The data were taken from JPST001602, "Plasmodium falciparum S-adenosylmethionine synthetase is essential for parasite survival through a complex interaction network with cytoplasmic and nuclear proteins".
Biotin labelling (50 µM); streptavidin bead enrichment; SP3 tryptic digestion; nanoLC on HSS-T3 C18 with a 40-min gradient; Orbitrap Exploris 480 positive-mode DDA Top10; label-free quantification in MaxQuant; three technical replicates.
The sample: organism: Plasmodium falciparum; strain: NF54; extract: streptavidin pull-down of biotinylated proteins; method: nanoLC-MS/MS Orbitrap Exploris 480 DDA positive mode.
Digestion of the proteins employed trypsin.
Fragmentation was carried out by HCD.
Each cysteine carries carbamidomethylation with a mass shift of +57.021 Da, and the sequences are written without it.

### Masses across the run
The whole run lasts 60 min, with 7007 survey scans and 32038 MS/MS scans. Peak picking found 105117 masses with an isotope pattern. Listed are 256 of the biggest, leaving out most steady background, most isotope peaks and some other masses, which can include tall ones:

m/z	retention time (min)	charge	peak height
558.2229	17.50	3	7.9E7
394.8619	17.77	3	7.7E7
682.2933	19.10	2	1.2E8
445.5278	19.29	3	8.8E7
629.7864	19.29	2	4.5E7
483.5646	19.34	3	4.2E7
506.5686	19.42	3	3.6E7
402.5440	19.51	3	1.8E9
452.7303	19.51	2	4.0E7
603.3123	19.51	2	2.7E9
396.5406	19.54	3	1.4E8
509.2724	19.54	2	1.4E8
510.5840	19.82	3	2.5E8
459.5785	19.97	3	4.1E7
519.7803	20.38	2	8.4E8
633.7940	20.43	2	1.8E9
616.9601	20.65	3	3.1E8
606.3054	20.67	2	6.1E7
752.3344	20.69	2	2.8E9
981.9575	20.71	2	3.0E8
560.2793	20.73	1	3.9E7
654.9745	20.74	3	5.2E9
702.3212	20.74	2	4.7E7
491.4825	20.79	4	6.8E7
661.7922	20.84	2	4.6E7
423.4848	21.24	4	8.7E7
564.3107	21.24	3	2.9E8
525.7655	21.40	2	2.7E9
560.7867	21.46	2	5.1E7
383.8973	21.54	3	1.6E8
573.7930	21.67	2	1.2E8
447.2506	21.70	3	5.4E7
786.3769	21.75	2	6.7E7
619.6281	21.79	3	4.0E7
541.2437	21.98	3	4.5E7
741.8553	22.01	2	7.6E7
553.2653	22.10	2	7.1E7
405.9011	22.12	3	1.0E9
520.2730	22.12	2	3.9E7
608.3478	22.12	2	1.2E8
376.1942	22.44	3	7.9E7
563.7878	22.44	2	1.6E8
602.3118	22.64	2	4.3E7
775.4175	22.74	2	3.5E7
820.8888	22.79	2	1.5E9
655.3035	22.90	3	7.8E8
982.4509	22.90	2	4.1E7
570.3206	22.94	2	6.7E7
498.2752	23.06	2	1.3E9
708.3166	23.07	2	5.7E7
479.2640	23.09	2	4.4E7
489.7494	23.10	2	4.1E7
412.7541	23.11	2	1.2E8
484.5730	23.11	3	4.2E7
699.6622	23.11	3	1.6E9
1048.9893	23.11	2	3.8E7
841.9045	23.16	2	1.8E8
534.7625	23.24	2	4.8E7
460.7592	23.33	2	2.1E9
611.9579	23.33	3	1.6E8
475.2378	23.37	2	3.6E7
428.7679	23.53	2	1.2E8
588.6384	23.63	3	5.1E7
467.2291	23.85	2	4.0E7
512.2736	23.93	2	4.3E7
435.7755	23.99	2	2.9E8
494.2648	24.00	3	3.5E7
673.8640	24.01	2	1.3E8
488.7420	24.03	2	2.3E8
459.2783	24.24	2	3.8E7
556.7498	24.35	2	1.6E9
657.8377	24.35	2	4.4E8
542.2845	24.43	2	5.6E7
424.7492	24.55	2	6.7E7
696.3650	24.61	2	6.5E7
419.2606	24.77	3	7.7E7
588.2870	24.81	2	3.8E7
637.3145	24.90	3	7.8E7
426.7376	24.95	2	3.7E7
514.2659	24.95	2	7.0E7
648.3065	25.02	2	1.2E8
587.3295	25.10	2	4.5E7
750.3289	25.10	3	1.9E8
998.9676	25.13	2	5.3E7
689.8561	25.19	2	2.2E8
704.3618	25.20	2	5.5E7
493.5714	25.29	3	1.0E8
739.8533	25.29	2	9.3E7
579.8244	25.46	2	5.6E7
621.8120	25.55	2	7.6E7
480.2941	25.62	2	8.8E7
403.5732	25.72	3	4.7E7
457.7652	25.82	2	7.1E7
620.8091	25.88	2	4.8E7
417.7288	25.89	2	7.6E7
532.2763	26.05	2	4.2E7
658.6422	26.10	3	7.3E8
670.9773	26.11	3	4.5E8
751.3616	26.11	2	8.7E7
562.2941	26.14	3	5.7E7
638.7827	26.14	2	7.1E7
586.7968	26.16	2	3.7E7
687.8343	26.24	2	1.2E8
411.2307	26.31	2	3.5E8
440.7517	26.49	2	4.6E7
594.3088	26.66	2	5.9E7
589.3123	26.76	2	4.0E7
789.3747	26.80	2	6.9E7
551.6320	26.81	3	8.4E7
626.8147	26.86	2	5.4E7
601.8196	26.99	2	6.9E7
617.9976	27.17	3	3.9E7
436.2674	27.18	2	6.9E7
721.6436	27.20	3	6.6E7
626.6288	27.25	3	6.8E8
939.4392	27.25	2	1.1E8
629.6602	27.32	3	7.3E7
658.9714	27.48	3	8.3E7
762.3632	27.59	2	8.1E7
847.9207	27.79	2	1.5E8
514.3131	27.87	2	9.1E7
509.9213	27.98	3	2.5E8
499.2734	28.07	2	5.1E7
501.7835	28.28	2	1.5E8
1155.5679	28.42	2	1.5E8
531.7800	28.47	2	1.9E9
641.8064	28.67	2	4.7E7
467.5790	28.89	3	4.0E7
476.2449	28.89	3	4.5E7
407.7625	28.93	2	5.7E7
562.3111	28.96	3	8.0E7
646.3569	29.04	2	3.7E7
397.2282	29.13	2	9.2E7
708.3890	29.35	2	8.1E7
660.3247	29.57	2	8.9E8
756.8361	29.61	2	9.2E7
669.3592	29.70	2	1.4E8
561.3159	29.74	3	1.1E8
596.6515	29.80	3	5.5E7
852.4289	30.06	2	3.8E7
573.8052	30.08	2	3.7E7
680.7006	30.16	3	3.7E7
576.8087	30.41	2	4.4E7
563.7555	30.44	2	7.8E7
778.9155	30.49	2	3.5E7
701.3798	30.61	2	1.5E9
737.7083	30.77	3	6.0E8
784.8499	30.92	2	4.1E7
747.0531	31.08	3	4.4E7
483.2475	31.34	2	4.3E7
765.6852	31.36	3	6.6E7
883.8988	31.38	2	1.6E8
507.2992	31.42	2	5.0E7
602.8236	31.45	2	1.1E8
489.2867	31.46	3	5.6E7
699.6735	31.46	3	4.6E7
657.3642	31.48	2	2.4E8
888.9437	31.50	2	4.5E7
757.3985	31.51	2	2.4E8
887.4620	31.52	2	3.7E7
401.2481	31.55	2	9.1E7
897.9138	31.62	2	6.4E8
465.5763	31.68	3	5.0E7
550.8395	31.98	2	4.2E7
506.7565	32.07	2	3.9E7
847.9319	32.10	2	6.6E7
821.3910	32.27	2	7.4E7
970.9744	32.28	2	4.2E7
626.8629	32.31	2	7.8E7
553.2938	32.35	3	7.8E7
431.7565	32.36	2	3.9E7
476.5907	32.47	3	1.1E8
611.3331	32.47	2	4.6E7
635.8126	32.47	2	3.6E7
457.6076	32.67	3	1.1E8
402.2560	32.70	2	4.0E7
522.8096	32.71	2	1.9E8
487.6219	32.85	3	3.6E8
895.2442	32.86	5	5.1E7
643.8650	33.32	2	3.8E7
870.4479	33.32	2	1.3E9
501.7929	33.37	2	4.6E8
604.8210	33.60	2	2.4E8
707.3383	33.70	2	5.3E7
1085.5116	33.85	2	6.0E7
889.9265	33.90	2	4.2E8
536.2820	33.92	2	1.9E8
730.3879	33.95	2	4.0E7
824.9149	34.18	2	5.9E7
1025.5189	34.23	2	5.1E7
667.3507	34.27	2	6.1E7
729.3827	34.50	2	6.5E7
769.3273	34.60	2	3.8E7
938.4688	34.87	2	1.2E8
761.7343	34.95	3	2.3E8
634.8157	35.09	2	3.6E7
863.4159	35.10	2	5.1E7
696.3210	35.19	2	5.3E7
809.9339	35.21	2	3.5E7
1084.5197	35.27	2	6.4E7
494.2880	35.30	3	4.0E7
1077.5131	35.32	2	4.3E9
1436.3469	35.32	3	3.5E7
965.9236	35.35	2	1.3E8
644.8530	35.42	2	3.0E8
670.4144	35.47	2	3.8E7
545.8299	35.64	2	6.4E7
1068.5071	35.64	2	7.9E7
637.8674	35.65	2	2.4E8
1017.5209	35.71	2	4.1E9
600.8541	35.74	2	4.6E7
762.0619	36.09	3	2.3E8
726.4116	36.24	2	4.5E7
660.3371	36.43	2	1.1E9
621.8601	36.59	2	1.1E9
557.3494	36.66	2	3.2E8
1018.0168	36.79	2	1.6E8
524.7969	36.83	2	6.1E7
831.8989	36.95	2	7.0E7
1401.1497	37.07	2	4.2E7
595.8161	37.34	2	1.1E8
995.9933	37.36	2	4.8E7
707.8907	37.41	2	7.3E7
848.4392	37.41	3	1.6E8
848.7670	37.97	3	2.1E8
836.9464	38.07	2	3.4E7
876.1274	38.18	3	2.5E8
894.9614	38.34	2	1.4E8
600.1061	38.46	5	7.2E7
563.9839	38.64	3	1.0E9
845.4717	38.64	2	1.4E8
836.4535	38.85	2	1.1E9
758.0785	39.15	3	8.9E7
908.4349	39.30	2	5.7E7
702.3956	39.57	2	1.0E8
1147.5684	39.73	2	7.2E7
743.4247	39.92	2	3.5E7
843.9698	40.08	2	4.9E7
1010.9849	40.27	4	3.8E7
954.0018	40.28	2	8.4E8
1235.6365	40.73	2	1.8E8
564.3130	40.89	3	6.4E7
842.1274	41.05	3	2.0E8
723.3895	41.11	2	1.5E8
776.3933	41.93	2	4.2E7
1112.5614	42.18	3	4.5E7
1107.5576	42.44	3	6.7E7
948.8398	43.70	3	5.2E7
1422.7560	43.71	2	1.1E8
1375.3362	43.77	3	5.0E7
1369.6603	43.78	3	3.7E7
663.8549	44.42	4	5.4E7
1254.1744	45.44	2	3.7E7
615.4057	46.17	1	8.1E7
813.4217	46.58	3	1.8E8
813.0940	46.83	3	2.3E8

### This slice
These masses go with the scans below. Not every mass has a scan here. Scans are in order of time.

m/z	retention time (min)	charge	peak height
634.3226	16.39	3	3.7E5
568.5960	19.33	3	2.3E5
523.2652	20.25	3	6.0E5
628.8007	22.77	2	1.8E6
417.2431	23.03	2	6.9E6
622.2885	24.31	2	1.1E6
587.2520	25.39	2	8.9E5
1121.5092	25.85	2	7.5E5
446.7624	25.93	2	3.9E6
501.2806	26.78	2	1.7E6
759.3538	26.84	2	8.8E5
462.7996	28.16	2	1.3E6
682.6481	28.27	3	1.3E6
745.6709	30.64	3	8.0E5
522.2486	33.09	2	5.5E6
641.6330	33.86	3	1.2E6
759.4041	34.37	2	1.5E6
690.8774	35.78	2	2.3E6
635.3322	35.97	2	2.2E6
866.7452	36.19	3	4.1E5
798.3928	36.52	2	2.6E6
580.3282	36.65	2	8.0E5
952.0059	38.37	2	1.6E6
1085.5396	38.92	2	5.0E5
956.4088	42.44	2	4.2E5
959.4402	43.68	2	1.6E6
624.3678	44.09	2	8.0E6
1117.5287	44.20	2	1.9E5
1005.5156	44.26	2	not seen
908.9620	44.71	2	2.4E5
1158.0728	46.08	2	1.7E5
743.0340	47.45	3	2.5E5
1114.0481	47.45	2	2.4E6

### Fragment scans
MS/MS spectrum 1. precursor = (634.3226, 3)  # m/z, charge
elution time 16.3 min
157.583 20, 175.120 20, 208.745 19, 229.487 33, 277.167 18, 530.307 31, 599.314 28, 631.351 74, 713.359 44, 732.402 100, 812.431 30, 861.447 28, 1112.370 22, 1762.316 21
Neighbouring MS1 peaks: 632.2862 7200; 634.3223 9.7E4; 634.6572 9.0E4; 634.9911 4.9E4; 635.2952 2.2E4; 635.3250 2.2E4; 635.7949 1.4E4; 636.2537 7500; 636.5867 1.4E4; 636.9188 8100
Assignment: KLDNQNVNNETTQNIR, probability 99%
Matched peaks:
732.402: y6
631.351: y5
713.359: b6
530.307: y4
812.431: b7
861.447: y7
599.314: b5
175.120: y1

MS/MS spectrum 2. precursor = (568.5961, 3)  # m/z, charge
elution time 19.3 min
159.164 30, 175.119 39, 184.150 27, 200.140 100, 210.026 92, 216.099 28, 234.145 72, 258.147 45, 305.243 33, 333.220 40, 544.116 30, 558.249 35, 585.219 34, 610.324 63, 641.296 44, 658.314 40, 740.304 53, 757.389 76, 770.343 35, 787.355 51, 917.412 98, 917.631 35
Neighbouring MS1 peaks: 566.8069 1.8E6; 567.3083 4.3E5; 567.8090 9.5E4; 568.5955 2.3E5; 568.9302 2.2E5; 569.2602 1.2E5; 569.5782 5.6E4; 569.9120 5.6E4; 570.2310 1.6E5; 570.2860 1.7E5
Assignment: KVDSNNECFNYVSK, probability 90%
Matched peaks:
917.412: y7
757.389: y6
234.145: y2
610.324: y5
787.355: b7
641.296: b6-17
658.314: b6
333.220: y3
770.343: b7-17

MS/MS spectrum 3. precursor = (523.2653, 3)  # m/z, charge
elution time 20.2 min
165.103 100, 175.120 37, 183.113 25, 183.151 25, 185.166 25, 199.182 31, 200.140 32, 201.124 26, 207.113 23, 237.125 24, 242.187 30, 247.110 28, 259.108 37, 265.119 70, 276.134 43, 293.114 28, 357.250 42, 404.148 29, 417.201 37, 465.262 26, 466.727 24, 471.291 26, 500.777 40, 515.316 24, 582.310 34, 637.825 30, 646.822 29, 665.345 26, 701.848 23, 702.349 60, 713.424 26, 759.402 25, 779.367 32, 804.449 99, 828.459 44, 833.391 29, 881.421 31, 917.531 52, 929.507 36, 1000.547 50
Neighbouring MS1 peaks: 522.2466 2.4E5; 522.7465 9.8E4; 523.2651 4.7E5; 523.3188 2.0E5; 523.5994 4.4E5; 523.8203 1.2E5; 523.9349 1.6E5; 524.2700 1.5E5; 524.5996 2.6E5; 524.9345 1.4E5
Assignment: FQEYATDNKNPLK, probability 99%
Matched peaks:
702.349: y12-17(2+)
1000.547: y9
828.459: y7
276.134: b2
357.250: y3
500.777: y9(2+)
259.108: b2-17
929.507: y8
582.310: y10(2+)
637.825: y11-18(2+)
242.187: y2-18
646.822: y11(2+)
465.262: y8(2+)
471.291: y4
713.424: y6
701.848: y12-18(2+)

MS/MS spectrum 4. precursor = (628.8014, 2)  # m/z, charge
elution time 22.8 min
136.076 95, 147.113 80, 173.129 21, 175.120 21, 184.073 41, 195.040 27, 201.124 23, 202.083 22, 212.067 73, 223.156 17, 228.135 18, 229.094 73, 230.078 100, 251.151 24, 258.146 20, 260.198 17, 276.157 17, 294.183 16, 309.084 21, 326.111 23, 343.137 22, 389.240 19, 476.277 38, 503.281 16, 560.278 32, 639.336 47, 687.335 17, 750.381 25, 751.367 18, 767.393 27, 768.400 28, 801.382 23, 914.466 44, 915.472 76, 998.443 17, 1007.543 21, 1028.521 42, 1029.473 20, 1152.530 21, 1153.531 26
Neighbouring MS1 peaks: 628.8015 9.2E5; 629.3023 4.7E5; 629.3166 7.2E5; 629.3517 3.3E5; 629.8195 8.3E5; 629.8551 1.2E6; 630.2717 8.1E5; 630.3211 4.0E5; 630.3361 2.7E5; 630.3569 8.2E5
Assignment: NNNFQYSLEK, probability 99%
Matched peaks:
136.076: immonium Y
147.113: y1
212.067: b2-17
229.094: b2
639.336: y5
914.466: y7
476.277: y4
767.393: y6
326.111: b3-17
201.124: internal SL
343.137: b3
173.129: internal SL-28
258.146: y2-18
389.240: y3
276.157: y2

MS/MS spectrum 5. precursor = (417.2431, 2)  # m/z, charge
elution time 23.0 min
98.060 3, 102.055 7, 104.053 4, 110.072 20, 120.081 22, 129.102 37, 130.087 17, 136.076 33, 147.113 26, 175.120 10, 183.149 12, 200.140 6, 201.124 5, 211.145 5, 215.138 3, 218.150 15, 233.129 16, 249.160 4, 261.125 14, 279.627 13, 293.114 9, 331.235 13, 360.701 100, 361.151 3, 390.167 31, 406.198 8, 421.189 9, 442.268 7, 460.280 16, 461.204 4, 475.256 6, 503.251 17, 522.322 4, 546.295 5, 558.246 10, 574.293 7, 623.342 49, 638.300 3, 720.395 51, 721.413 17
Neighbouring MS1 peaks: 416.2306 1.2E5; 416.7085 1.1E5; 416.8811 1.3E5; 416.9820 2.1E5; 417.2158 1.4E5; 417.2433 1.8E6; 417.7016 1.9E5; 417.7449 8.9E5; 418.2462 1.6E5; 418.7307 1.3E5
Assignment: LPYEIAK, probability 99%
Matched peaks:
360.701: y6(2+)
720.395: y6
623.342: y5
129.102: y1-18
136.076: immonium Y
390.167: internal PYE
147.113: y1
130.087: y1-17
503.251: b4
233.129: internal PY-28
460.280: y4
218.150: y2
261.125: internal PY
331.235: y3
183.149: a2
293.114: internal YE
406.198: internal YEI
574.293: internal PYEIA
102.055: immonium E
442.268: y4-18
200.140: y2-18
475.256: a4
211.145: b2
201.124: y2-17

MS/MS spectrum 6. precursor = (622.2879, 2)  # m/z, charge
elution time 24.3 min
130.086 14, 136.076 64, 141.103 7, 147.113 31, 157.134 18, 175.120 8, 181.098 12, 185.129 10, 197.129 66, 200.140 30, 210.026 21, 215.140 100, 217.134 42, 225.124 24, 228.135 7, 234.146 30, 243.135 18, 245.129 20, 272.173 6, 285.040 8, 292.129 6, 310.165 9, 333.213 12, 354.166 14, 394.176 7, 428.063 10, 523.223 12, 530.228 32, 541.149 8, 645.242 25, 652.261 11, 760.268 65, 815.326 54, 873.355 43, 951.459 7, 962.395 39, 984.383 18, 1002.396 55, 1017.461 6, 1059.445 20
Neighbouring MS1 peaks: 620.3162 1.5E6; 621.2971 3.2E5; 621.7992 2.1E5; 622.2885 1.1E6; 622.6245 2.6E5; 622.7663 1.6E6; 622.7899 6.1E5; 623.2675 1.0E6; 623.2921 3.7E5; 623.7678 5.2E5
Assignment: IAPFYEECSK, probability 99%
Matched peaks:
136.076: immonium Y
815.326: y6
962.395: y7
530.228: y8(2+)
147.113: y1
234.146: y2
1059.445: y8
157.134: a2
130.086: y1-17
523.223: y4
652.261: y5
185.129: b2
394.176: y3

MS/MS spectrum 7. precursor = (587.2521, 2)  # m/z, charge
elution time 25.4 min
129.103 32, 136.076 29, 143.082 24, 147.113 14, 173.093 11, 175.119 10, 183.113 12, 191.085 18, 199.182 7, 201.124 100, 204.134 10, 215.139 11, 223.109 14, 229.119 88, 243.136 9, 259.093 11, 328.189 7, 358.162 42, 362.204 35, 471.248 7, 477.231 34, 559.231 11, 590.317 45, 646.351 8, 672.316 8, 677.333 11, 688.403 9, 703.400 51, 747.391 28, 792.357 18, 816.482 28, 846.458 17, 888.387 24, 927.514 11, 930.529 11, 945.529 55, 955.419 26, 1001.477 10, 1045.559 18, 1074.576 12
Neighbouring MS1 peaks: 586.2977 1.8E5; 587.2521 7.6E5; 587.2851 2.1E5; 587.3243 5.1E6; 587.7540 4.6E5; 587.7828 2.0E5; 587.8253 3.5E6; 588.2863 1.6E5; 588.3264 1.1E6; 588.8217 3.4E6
Assignment: SMYDEMIER, probability 90%
Matched peaks:
136.076: immonium Y
955.419: y7
191.085: a2
792.357: y6
677.333: y5
175.119: y1
Probably mixed in: VEEIIIDGTGK [z=2] - y1 147.113, y2 204.134, b2 229.119, b3 358.162, y4 362.204, b4 471.248, y5 477.231, y6 590.317, y7 703.400, y8 816.482, y9 945.529

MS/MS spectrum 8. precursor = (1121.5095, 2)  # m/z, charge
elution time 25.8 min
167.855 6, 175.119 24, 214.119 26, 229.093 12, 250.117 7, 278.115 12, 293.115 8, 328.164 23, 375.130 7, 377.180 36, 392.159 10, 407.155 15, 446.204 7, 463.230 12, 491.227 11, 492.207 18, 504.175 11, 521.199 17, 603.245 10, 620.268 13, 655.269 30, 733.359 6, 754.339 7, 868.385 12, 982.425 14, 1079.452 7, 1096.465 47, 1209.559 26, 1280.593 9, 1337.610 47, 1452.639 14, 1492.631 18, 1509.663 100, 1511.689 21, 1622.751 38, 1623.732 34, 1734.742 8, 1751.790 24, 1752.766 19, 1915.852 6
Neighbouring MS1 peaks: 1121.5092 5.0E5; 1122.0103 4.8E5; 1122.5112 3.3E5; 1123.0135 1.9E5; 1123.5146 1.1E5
Assignment: VNNYEIGDGAINNNVYDSDR, probability 99%
Matched peaks:
1509.663: y14
1337.610: y12
1096.465: y9
1622.751: y15
377.180: y3
655.269: y5
214.119: b2
1209.559: y10
1751.790: y16
175.119: y1
328.164: b3
1492.631: y14-17
492.207: y4
521.199: internal NNYE
407.155: internal NYE
1452.639: y13
982.425: y8
620.268: b5
278.115: internal NY
463.230: a4
229.093: internal NN
868.385: y7
491.227: b4
392.159: internal NNY
603.245: b5-17
1280.593: y11
293.115: internal YE
754.339: y6
250.117: internal NY-28
1079.452: y9-17
733.359: b6

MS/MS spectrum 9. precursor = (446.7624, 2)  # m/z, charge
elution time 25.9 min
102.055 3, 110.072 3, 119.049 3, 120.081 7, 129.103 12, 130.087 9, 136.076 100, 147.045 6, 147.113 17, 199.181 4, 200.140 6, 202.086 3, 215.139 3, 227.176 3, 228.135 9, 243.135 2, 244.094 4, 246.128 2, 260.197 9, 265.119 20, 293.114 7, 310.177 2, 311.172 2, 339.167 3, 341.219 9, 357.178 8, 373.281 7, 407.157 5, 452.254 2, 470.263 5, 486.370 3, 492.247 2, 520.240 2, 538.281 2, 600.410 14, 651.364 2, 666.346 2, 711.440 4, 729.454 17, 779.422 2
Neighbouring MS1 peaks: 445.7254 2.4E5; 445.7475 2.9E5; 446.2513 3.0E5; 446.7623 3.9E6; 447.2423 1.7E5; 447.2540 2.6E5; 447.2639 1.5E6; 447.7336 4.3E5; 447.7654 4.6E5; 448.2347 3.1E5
Assignment: YENILIK, probability 98%
Matched peaks:
136.076: immonium Y
265.119: a2
147.113: y1
729.454: y6
600.410: y5
129.103: y1-18
260.197: y2
341.219: internal NIL
130.087: y1-17
228.135: internal NI
357.178: internal ENI
293.114: b2
373.281: y3
200.140: internal NI-28
470.263: internal ENIL
407.157: b3
199.181: internal IL-28
711.440: y6-18
244.094: internal EN
102.055: immonium E
339.167: internal ENI-18
486.370: y4
227.176: internal IL
520.240: b4
492.247: a4

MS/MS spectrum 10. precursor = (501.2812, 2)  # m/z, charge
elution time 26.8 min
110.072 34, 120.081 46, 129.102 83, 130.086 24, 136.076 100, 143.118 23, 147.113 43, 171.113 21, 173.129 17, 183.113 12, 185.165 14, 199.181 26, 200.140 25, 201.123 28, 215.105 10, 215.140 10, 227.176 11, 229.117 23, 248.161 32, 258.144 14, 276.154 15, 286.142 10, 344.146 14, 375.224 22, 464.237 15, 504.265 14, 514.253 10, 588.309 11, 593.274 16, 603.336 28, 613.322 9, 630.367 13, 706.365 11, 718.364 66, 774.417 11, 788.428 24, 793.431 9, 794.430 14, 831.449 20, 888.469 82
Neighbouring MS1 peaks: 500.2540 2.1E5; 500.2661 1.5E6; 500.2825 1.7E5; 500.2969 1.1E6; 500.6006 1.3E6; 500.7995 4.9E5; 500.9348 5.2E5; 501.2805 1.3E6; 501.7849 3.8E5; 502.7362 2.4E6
Assignment: LGIDVEVEK, probability 99%
Matched peaks:
129.102: y1-18
888.469: y8
718.364: y6
147.113: y1
603.336: y5
130.086: y1-17
143.118: a2
375.224: y3
171.113: b2
831.449: y7
276.154: y2
344.146: internal DVE
504.265: y4
258.144: y2-18
286.142: internal GID
Probably mixed in: SGFKPLYIETDTK [z=3] - y2 248.161, y4 464.237, y5 593.274, y6 706.365, b7 793.431

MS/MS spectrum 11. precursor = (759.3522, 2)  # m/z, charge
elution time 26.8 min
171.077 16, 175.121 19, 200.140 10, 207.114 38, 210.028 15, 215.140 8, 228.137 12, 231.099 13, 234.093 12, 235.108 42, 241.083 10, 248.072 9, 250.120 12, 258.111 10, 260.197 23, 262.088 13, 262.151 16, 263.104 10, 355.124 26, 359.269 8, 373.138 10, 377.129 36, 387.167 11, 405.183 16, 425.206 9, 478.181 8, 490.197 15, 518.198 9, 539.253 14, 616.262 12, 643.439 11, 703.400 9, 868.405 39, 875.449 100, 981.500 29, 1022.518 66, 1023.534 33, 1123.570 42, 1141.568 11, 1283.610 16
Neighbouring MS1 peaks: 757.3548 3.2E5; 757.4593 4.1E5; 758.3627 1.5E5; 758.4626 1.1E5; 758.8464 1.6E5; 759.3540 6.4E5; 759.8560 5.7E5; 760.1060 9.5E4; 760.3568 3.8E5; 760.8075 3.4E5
Assignment: FSCTFN[+0.9840]GSQEVLK, probability 95%
Matched peaks:
875.449: y8
1022.518: y9
235.108: b2
1123.570: y10
207.114: a2
377.129: b3-18
260.197: y2
1283.610: y11
262.088: internal CT
234.093: internal CT-28
263.104: internal FN[+0.9840]
258.111: internal QE
248.072: internal SC
703.400: y6
359.269: y3
478.181: b4-18

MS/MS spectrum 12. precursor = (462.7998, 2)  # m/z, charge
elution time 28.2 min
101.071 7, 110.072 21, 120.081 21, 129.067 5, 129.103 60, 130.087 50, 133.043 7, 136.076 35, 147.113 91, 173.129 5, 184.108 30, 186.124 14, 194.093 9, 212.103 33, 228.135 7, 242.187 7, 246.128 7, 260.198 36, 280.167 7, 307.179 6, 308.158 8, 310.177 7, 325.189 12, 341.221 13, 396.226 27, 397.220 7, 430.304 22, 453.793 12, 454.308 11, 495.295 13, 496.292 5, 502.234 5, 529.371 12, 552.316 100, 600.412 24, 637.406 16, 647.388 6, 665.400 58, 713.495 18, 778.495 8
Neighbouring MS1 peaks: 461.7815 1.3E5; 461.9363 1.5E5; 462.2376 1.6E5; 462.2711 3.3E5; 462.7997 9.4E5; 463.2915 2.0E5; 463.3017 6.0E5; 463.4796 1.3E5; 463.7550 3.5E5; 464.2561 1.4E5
Assignment: LNPIINIK, probability 50%; else TKPPQLLK, probability 10%; else GLGIPNIIK, probability 5%
Matched peaks for the leading candidate:
147.113: y1
129.103: y1-18
665.400: b6
130.087: y1-17
260.198: y2
600.412: y5
637.406: a6
341.221: internal IIN
453.793: precursor-18(2+)
325.189: b3
454.308: internal IINI
308.158: b3-17
228.135: b2
242.187: y2-18
647.388: b6-18
307.179: b3-18

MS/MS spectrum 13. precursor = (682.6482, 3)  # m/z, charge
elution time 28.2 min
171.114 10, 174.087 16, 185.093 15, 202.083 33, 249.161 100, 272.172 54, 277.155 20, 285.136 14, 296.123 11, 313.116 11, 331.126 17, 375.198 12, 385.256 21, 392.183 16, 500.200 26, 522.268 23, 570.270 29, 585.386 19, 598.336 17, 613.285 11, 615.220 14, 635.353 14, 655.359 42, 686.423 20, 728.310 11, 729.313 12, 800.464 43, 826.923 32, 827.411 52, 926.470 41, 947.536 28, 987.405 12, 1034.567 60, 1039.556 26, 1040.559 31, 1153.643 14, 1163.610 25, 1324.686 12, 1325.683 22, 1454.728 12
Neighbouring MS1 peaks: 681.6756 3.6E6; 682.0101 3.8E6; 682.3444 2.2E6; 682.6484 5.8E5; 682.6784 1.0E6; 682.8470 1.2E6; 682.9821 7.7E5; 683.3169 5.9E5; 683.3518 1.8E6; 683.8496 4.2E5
Assignment: KNEENEENYNFLFNNK, probability 90%
Matched peaks:
522.268: y4
635.353: y5
987.405: b8
375.198: y3
Probably mixed in: LYDPTEGDIIVNDSHNLK [z=3] - b2 277.155, b3 392.183, y8 926.470, y9 1039.556, y12 1324.686

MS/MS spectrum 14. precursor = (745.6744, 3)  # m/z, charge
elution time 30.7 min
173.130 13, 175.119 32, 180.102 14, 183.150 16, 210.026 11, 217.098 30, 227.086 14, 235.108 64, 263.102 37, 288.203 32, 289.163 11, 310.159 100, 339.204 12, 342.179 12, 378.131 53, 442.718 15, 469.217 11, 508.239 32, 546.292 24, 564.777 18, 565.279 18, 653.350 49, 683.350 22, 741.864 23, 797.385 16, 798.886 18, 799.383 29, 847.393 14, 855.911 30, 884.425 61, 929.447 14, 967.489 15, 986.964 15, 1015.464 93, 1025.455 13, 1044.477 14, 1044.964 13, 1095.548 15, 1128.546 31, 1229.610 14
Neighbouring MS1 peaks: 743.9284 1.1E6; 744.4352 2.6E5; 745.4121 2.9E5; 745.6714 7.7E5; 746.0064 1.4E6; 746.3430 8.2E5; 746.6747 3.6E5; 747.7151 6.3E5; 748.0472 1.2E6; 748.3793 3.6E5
Assignment: FDDFNNK[+226.0776]IMSNHEELR, probability 90%
Matched peaks:
1015.464: y8
235.108: a2
884.425: y7
378.131: b3
263.102: b2
175.119: y1
288.203: y2
508.239: y8(2+)
1128.546: y9
855.911: y12(2+)
799.383: y11(2+) 13C
546.292: y4
741.864: y10(2+)
683.350: y5
565.279: y9(2+) 13C
564.777: y9(2+)
798.886: y11(2+)
797.385: y6
986.964: y14(2+)
442.718: y7(2+)
929.447: y13(2+)
1044.477: y15(2+)
847.393: y12-17(2+)
342.179: y5(2+)

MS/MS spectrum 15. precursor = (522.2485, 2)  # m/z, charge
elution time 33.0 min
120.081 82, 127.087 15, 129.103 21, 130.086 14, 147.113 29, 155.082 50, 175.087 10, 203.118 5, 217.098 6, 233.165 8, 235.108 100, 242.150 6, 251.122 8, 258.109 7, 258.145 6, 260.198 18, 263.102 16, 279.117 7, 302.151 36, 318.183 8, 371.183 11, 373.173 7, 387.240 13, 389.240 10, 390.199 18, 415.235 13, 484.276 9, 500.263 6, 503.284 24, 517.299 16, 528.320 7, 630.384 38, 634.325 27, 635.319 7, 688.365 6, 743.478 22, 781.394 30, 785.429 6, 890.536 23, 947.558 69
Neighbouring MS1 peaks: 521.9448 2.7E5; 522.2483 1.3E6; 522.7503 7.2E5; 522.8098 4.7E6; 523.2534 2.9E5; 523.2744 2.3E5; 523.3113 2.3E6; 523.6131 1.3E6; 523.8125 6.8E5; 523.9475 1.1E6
Assignment: DFFMLNEK, probability 99%
Matched peaks:
235.108: a2
120.081: immonium F
781.394: y6
147.113: y1
634.325: y5
503.284: y4
129.103: y1-18
390.199: y3
263.102: b2
130.086: y1-17
251.122: internal FM-28
373.173: y3-17
279.117: internal FM
258.145: y2-18

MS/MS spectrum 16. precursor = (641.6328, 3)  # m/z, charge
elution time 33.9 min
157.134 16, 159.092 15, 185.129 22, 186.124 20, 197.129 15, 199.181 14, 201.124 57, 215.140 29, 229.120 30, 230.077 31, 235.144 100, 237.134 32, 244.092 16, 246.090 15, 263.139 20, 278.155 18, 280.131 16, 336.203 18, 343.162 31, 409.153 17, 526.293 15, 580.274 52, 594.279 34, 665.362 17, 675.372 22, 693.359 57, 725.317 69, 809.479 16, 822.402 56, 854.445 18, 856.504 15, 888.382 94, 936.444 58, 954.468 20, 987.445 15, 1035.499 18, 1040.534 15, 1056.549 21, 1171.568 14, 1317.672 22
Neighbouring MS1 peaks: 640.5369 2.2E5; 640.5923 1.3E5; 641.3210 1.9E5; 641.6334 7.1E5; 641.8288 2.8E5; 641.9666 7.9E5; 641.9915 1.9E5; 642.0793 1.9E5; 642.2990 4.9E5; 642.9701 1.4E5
Assignment: VHVEDLENVYMNMAMK, probability 99%
Matched peaks:
235.144: internal VY-28
888.382: y7
725.317: y6
936.444: b8
693.359: b6
201.124: internal VE-28
822.402: b7
580.274: b5
594.279: y5
237.134: b2
343.162: internal ENV
229.120: internal VE
263.139: internal VY
1035.499: b9
336.203: b3
278.155: y2
409.153: internal YMN
665.362: a6
244.092: internal EN
246.090: internal MN
987.445: y8

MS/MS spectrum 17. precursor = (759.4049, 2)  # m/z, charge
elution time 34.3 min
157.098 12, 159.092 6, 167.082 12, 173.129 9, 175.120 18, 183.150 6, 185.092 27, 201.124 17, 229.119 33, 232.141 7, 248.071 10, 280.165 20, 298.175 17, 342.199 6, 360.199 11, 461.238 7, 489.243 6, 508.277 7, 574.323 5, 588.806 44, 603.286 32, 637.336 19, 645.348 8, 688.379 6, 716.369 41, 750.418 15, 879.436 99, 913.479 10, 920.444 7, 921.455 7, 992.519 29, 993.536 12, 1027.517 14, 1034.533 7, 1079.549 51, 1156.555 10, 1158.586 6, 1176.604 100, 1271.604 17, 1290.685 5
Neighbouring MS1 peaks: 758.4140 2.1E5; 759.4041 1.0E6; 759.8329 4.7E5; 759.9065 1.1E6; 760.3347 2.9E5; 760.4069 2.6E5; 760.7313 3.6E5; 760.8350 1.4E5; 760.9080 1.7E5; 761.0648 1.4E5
Assignment: LDLPSIYLNEQGR, probability 99%
Matched peaks:
1176.604: y10
879.436: y7
1079.549: y9
588.806: y10(2+)
716.369: y6
229.119: b2
603.286: y5
992.519: y8
185.092: internal PS
280.165: internal LPS-18
175.120: y1
201.124: a2
298.175: internal LPS
157.098: internal PS-28
167.082: internal PS-18
360.199: y3
645.348: y11(2+)
232.141: y2
461.238: internal PSIY
508.277: b5-18
489.243: y4
574.323: internal PSIYL

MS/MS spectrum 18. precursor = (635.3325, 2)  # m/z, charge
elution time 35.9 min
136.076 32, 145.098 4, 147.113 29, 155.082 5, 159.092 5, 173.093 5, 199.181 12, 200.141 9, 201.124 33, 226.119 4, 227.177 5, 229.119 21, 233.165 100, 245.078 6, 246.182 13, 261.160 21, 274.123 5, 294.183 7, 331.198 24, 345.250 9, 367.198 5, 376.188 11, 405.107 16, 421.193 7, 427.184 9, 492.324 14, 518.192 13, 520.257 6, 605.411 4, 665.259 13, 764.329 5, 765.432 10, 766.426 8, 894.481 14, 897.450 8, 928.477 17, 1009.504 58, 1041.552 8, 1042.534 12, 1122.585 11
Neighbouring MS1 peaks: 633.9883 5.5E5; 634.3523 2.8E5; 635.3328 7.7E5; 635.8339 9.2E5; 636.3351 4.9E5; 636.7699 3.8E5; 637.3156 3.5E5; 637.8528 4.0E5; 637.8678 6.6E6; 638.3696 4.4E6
Assignment: FLDECIFVVK, probability 99%
Matched peaks:
233.165: a2
1009.504: y8
201.124: internal LD-28
147.113: y1
229.119: internal LD
261.160: b2
405.107: internal DEC
492.324: y4
894.481: y7
246.182: y2
518.192: internal LDEC
665.259: b5
376.188: b3
1122.585: y9
765.432: y6
345.250: y3
421.193: internal CIF
245.078: internal DE
520.257: internal CIFV
274.123: internal CI
605.411: y5

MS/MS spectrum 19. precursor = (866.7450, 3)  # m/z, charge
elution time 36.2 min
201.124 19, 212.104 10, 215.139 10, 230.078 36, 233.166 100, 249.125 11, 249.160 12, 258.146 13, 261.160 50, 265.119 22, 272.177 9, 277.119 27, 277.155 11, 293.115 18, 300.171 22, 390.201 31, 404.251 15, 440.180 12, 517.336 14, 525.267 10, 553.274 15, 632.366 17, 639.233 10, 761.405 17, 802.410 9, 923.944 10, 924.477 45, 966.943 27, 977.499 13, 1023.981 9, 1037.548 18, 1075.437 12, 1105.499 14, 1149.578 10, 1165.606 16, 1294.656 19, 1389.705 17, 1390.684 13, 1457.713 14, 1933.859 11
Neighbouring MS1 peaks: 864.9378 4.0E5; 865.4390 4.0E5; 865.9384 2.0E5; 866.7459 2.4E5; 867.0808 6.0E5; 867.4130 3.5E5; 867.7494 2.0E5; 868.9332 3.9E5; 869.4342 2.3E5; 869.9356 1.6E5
Assignment: LFEYISGSDEYEQIYEDIKEK, probability 99%
Matched peaks:
233.166: a2
261.160: b2
924.477: y7
390.201: b3
966.943: y16(2+)
277.119: internal FE
265.119: internal EY-28
201.124: internal IS
1294.656: y10
293.115: internal EY
1037.548: y8
632.366: y5
761.405: y6
1165.606: y9
553.274: b4
404.251: y3
517.336: y4
1457.713: y11
258.146: y2-18
440.180: internal FEY
249.160: internal YI-28
277.155: internal YI
249.125: internal FE-28

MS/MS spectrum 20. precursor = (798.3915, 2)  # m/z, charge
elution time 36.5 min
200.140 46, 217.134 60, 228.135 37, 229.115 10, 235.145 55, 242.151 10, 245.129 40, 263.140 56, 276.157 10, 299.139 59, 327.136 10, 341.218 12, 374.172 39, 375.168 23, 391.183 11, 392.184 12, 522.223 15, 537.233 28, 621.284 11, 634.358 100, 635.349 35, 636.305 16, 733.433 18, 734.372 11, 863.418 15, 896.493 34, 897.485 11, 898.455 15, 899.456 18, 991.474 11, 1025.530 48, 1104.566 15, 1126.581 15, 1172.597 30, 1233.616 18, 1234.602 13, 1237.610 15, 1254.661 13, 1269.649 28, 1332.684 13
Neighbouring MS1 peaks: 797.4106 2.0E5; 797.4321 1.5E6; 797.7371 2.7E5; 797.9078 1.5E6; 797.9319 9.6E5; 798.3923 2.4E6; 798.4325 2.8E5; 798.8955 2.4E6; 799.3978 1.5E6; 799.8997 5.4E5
Assignment: YYPFEYVPNYIK, probability 90%
Matched peaks:
634.358: y5
299.139: a2
1025.530: y8
374.172: internal PFE
896.493: y7
1172.597: y9
1269.649: y10
537.233: internal YPFE
375.168: internal PNY
733.433: y6
636.305: internal PFEYV
392.184: internal EYV
327.136: b2
Probably mixed in: VYVELQELVMDEK [z=2] - b2 263.140, y2 276.157, y3 391.183, y4 522.223, y6 734.372, y7 863.418, y8 991.474, y9 1104.566, y11 1332.684

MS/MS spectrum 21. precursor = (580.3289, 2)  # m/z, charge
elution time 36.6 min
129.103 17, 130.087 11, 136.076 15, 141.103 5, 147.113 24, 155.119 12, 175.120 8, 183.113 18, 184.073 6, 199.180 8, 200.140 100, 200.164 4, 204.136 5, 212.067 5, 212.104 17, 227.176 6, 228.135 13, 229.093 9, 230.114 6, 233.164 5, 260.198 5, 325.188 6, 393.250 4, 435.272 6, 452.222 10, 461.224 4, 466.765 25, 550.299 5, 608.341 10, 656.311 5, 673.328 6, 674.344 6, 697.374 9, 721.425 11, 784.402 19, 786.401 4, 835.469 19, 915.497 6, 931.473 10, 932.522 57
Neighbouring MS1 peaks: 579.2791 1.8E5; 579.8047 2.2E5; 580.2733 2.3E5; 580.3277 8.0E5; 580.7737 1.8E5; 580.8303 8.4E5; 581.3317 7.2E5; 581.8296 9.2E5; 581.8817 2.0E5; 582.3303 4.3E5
Assignment: NIPNLSNFLK, probability 99%
Matched peaks:
200.140: a2
932.522: y8
466.765: y8(2+)
147.113: y1
835.469: y7
129.103: y1-18
212.104: internal PN
228.135: b2
721.425: y6
130.087: y1-17
608.341: y5
325.188: b3
915.497: y8-17
673.328: internal PNLSNF
260.198: y2
Probably mixed in: NNFSFDFLR [z=2] - y1 175.120, b2 229.093, y3 435.272, y4 550.299, y6 784.402, y7 931.473

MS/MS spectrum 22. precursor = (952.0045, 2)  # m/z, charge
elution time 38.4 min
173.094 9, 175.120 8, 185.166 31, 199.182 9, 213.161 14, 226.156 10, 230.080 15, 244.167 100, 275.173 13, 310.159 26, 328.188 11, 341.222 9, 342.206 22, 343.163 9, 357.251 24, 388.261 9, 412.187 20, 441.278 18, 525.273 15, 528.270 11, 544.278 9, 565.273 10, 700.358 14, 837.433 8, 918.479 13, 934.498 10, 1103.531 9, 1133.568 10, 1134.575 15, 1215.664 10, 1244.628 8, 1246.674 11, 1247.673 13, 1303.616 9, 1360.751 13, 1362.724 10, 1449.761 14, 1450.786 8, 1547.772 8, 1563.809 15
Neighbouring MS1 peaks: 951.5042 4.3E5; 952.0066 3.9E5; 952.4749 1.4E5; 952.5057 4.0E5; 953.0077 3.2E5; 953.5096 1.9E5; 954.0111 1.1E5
Assignment: no reliable match

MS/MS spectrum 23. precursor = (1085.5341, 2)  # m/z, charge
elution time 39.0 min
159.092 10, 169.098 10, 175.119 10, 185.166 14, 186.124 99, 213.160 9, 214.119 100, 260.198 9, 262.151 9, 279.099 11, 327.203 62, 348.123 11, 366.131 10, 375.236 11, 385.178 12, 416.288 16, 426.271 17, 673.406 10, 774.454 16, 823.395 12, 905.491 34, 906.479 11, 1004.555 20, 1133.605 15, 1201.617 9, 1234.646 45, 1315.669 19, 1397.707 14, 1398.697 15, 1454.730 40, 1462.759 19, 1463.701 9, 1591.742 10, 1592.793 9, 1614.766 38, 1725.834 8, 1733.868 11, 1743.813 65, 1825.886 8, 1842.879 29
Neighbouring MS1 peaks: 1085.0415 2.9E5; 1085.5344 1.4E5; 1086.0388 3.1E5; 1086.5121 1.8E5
Assignment: NVMSFEFNSDIQNDIGVIK, probability 90%
Matched peaks:
214.119: b2
186.124: a2
1462.759: y13
1315.669: y12
416.288: y4
260.198: y2
1825.886: y16
Probably mixed in: NVLVECGYTEVMTNALLSR [z=2] - y1 175.119, y2 262.151, b3 327.203, y3 375.236, b4 426.271, y7 774.454, y8 905.491, y9 1004.555, y10 1133.605, y11 1234.646, y12 1397.707, y13 1454.730, y14 1614.766, y15 1743.813, y16 1842.879

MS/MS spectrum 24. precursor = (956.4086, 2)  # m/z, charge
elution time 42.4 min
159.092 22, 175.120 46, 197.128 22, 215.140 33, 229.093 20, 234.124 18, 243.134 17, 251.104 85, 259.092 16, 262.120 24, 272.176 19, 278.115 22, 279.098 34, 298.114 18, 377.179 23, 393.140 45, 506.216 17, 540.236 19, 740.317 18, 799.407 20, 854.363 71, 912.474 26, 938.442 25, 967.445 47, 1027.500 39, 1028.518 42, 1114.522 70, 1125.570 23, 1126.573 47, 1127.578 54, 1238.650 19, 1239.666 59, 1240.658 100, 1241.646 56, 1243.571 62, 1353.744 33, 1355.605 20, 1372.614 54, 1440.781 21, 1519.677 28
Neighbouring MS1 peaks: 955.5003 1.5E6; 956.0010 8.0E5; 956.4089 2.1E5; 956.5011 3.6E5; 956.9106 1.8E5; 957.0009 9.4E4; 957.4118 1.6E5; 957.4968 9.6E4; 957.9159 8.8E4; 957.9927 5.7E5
Assignment: DYNFEEFINSFESDR, probability 99%
Matched peaks:
251.104: a2
854.363: y7
1114.522: y9
1243.571: y10
1372.614: y11
967.445: y8
175.120: y1
393.140: b3
279.098: b2
1519.677: y12
262.120: internal NF
377.179: y3
278.115: internal YN
234.124: internal NF-28
740.317: y6
506.216: y4
259.092: internal EE

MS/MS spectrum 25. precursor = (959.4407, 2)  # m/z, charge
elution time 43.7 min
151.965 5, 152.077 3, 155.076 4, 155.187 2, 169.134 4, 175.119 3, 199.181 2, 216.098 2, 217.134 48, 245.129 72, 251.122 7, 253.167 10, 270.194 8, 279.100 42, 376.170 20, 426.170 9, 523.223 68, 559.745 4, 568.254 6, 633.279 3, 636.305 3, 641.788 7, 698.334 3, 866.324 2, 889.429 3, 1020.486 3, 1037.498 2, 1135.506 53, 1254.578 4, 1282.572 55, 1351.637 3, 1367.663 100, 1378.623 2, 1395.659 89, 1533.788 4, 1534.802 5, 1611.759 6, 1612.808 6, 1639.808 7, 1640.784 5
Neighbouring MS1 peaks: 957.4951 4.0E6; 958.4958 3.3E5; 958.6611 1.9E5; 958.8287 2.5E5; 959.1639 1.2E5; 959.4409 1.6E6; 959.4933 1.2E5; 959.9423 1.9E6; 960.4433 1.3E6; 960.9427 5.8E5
Assignment: LRPYMNNMDFIPFME, probability 99%
Matched peaks:
1367.663: a11
1395.659: b11
245.129: internal PF
523.223: y4
1282.572: b10
1135.506: b9
217.134: internal PF-28
279.100: y2
376.170: internal PFM
253.167: b2-17
426.170: y3
270.194: b2
641.788: b10(2+)
568.254: b9(2+)
559.745: b9-17(2+)
1254.578: a10
889.429: b7
698.334: b11(2+)
1020.486: b8
636.305: y5
633.279: b10-17(2+)
1378.623: b11-17

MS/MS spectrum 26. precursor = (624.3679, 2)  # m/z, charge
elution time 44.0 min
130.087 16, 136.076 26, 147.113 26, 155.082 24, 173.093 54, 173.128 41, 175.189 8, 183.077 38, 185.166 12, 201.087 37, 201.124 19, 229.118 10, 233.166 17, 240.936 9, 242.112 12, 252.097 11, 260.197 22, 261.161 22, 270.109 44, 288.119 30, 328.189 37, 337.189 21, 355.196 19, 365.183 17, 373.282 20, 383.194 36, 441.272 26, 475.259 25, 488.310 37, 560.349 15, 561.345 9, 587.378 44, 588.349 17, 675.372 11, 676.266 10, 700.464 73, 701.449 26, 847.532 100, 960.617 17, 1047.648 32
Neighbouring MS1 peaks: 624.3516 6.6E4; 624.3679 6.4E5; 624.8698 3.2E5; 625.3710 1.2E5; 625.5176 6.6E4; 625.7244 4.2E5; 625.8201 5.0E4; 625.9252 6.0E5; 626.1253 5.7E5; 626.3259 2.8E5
Assignment: EASLFLVDLIK, probability 99%
Matched peaks:
847.532: y7
700.464: y6
173.093: a2
270.109: b3-18
587.378: y5
173.128: internal SL-28
183.077: b2-18
488.310: y4
201.087: b2
328.189: internal LVD
383.194: b4-18
1047.648: y9
288.119: b3
441.272: internal LVDL
147.113: y1
475.259: internal FLVD
260.197: y2
261.161: internal LF
373.282: y3
201.124: internal SL
233.166: internal LF-28
960.617: y8
130.087: y1-17
229.118: internal DL

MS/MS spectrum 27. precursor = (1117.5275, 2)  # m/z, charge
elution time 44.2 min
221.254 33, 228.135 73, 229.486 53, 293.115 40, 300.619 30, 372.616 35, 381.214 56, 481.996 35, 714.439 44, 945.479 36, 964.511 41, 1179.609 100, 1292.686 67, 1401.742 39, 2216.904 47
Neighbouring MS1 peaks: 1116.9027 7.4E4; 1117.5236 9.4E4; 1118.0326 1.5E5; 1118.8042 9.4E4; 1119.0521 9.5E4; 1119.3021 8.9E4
Assignment: YECDFNLLTNQLNDIFSK, probability 90%
Matched peaks:
1179.609: y10
228.135: internal NL
1292.686: y11
381.214: y3
964.511: y8
293.115: b2

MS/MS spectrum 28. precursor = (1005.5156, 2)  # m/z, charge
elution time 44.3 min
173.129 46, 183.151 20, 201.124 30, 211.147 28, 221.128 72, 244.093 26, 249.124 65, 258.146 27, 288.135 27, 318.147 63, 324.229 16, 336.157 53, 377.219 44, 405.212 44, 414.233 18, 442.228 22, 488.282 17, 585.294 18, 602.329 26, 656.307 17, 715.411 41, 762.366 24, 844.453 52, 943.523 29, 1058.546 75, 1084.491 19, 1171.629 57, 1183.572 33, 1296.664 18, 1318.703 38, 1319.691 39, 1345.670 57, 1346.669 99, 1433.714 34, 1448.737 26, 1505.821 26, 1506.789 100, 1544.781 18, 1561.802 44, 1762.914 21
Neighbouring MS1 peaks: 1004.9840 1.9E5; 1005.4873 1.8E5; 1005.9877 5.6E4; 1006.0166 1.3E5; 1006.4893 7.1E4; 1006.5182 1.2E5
Assignment: TFSINEFLDVELNNNLK, probability 99%
Matched peaks:
1058.546: y9
221.128: a2
249.124: b2
318.147: b3-18
1171.629: y10
336.157: b3
844.453: y7
173.129: internal SI-28
1561.802: y13
715.411: y6
1318.703: y11
201.124: internal SI
943.523: y8
602.329: y5
244.093: internal NE
585.294: y5-17
488.282: y4

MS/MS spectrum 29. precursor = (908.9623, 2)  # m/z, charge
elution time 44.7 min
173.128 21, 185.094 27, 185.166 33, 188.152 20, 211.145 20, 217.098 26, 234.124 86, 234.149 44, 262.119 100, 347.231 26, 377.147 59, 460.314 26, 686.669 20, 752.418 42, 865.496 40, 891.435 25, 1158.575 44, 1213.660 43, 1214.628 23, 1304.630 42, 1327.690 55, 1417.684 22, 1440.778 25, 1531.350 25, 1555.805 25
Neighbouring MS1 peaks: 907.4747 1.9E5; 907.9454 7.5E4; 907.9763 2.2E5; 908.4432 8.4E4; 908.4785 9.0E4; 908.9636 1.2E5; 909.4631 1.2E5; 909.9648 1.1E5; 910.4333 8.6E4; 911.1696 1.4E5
Assignment: NFDLNNSFLYEIISK, probability 99%
Matched peaks:
262.119: b2
234.124: a2
377.147: b3
1327.690: y11
234.149: y2
1213.660: y10
752.418: y6
865.496: y7
460.314: y4
347.231: y3
1555.805: y13
1440.778: y12

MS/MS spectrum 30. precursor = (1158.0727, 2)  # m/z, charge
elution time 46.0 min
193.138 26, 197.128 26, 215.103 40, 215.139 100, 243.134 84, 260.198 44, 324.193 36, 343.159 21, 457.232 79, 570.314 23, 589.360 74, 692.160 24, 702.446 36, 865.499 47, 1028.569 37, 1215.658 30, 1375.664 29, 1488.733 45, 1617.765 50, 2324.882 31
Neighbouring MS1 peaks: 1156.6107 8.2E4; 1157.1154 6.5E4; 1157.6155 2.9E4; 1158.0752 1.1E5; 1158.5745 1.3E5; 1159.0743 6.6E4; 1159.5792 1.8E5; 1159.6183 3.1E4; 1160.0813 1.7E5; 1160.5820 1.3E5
Assignment: EIVDLQENCWYYLSEILK, probability 99%
Matched peaks:
215.139: a2
243.134: b2
457.232: b4
589.360: y5
1617.765: y12
865.499: y7
1488.733: y11
260.198: y2
215.103: internal VD
1028.569: y8
702.446: y6
324.193: b3-18
570.314: b5

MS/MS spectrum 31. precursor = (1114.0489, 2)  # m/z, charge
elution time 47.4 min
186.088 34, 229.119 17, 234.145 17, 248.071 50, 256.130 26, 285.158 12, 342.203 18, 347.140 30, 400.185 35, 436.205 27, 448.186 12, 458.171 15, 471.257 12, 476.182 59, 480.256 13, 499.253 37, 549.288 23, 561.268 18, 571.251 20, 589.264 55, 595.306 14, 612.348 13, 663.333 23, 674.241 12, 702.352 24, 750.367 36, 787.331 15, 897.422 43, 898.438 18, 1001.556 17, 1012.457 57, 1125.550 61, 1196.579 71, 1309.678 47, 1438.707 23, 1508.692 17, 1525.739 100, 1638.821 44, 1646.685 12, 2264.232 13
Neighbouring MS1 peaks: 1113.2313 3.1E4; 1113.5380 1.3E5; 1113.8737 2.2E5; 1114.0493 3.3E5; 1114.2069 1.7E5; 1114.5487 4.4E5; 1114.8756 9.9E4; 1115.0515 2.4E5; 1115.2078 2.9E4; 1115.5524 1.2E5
Assignment: SCVELISELALDFSNLSDSK, probability 99%
Matched peaks:
1525.739: y14
1196.579: y11
1125.550: y10
476.182: b4
1012.457: y9
589.264: b5
248.071: b2
1309.678: y12
1638.821: y15
897.422: y8
750.367: y7
347.140: b3
436.205: y4
702.352: b6
663.333: y6
549.288: y5
1438.707: y13
571.251: b5-18
561.268: a5
342.203: internal VEL
229.119: internal VE
234.145: y2
458.171: b4-18
448.186: a4

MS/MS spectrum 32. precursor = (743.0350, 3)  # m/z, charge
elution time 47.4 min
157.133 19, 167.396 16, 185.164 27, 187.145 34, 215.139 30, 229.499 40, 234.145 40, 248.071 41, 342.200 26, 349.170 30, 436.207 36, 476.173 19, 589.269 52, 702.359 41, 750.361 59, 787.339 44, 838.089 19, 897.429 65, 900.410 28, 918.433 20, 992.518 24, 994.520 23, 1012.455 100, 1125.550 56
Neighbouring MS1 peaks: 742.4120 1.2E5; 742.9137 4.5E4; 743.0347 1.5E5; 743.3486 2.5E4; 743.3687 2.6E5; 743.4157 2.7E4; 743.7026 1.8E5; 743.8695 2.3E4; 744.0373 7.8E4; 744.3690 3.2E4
The same neutral mass as scan 31, in a different charge state and at about the same time. The peaks in common include scan 31's b5, b6, y2, y4, y7, y8, y9 and y10.
Assignment: SCVELISELALDFSNLSDSK, probability 99%
Matched peaks:
1012.455: y9
897.429: y8
750.361: y7
1125.550: y10
589.269: b5
248.071: b2
702.359: b6
234.145: y2
436.207: y4
349.170: y3
900.410: b8-18
342.200: internal VEL
918.433: b8
476.173: b4

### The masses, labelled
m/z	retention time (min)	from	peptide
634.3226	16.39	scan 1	KLDNQNVNNETTQNIR
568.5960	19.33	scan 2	KVDSNNECFNYVSK
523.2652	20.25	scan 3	FQEYATDNKNPLK
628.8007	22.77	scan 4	NNNFQYSLEK
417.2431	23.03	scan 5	LPYEIAK
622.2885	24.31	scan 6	IAPFYEECSK
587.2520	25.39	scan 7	SMYDEMIER
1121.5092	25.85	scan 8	VNNYEIGDGAINNNVYDSDR
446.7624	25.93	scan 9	YENILIK
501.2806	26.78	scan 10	LGIDVEVEK
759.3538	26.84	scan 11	FSCTFN[+0.9840]GSQEVLK
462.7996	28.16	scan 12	LNPIINIK (uncertain)
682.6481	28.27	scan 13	KNEENEENYNFLFNNK
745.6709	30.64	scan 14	FDDFNNK[+226.0776]IMSNHEELR
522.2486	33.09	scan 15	DFFMLNEK
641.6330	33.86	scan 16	VHVEDLENVYMNMAMK
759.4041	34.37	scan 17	LDLPSIYLNEQGR
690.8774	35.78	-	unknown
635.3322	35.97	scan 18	FLDECIFVVK
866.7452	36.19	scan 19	LFEYISGSDEYEQIYEDIKEK
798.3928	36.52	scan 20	YYPFEYVPNYIK
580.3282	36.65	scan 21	NIPNLSNFLK
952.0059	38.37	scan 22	unknown
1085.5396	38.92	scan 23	NVMSFEFNSDIQNDIGVIK
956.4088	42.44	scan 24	DYNFEEFINSFESDR
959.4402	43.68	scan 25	LRPYMNNMDFIPFME
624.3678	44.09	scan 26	EASLFLVDLIK
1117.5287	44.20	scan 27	YECDFNLLTNQLNDIFSK
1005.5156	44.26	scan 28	TFSINEFLDVELNNNLK
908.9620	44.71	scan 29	NFDLNNSFLYEIISK
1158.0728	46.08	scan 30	EIVDLQENCWYYLSEILK
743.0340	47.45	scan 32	SCVELISELALDFSNLSDSK
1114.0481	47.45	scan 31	SCVELISELALDFSNLSDSK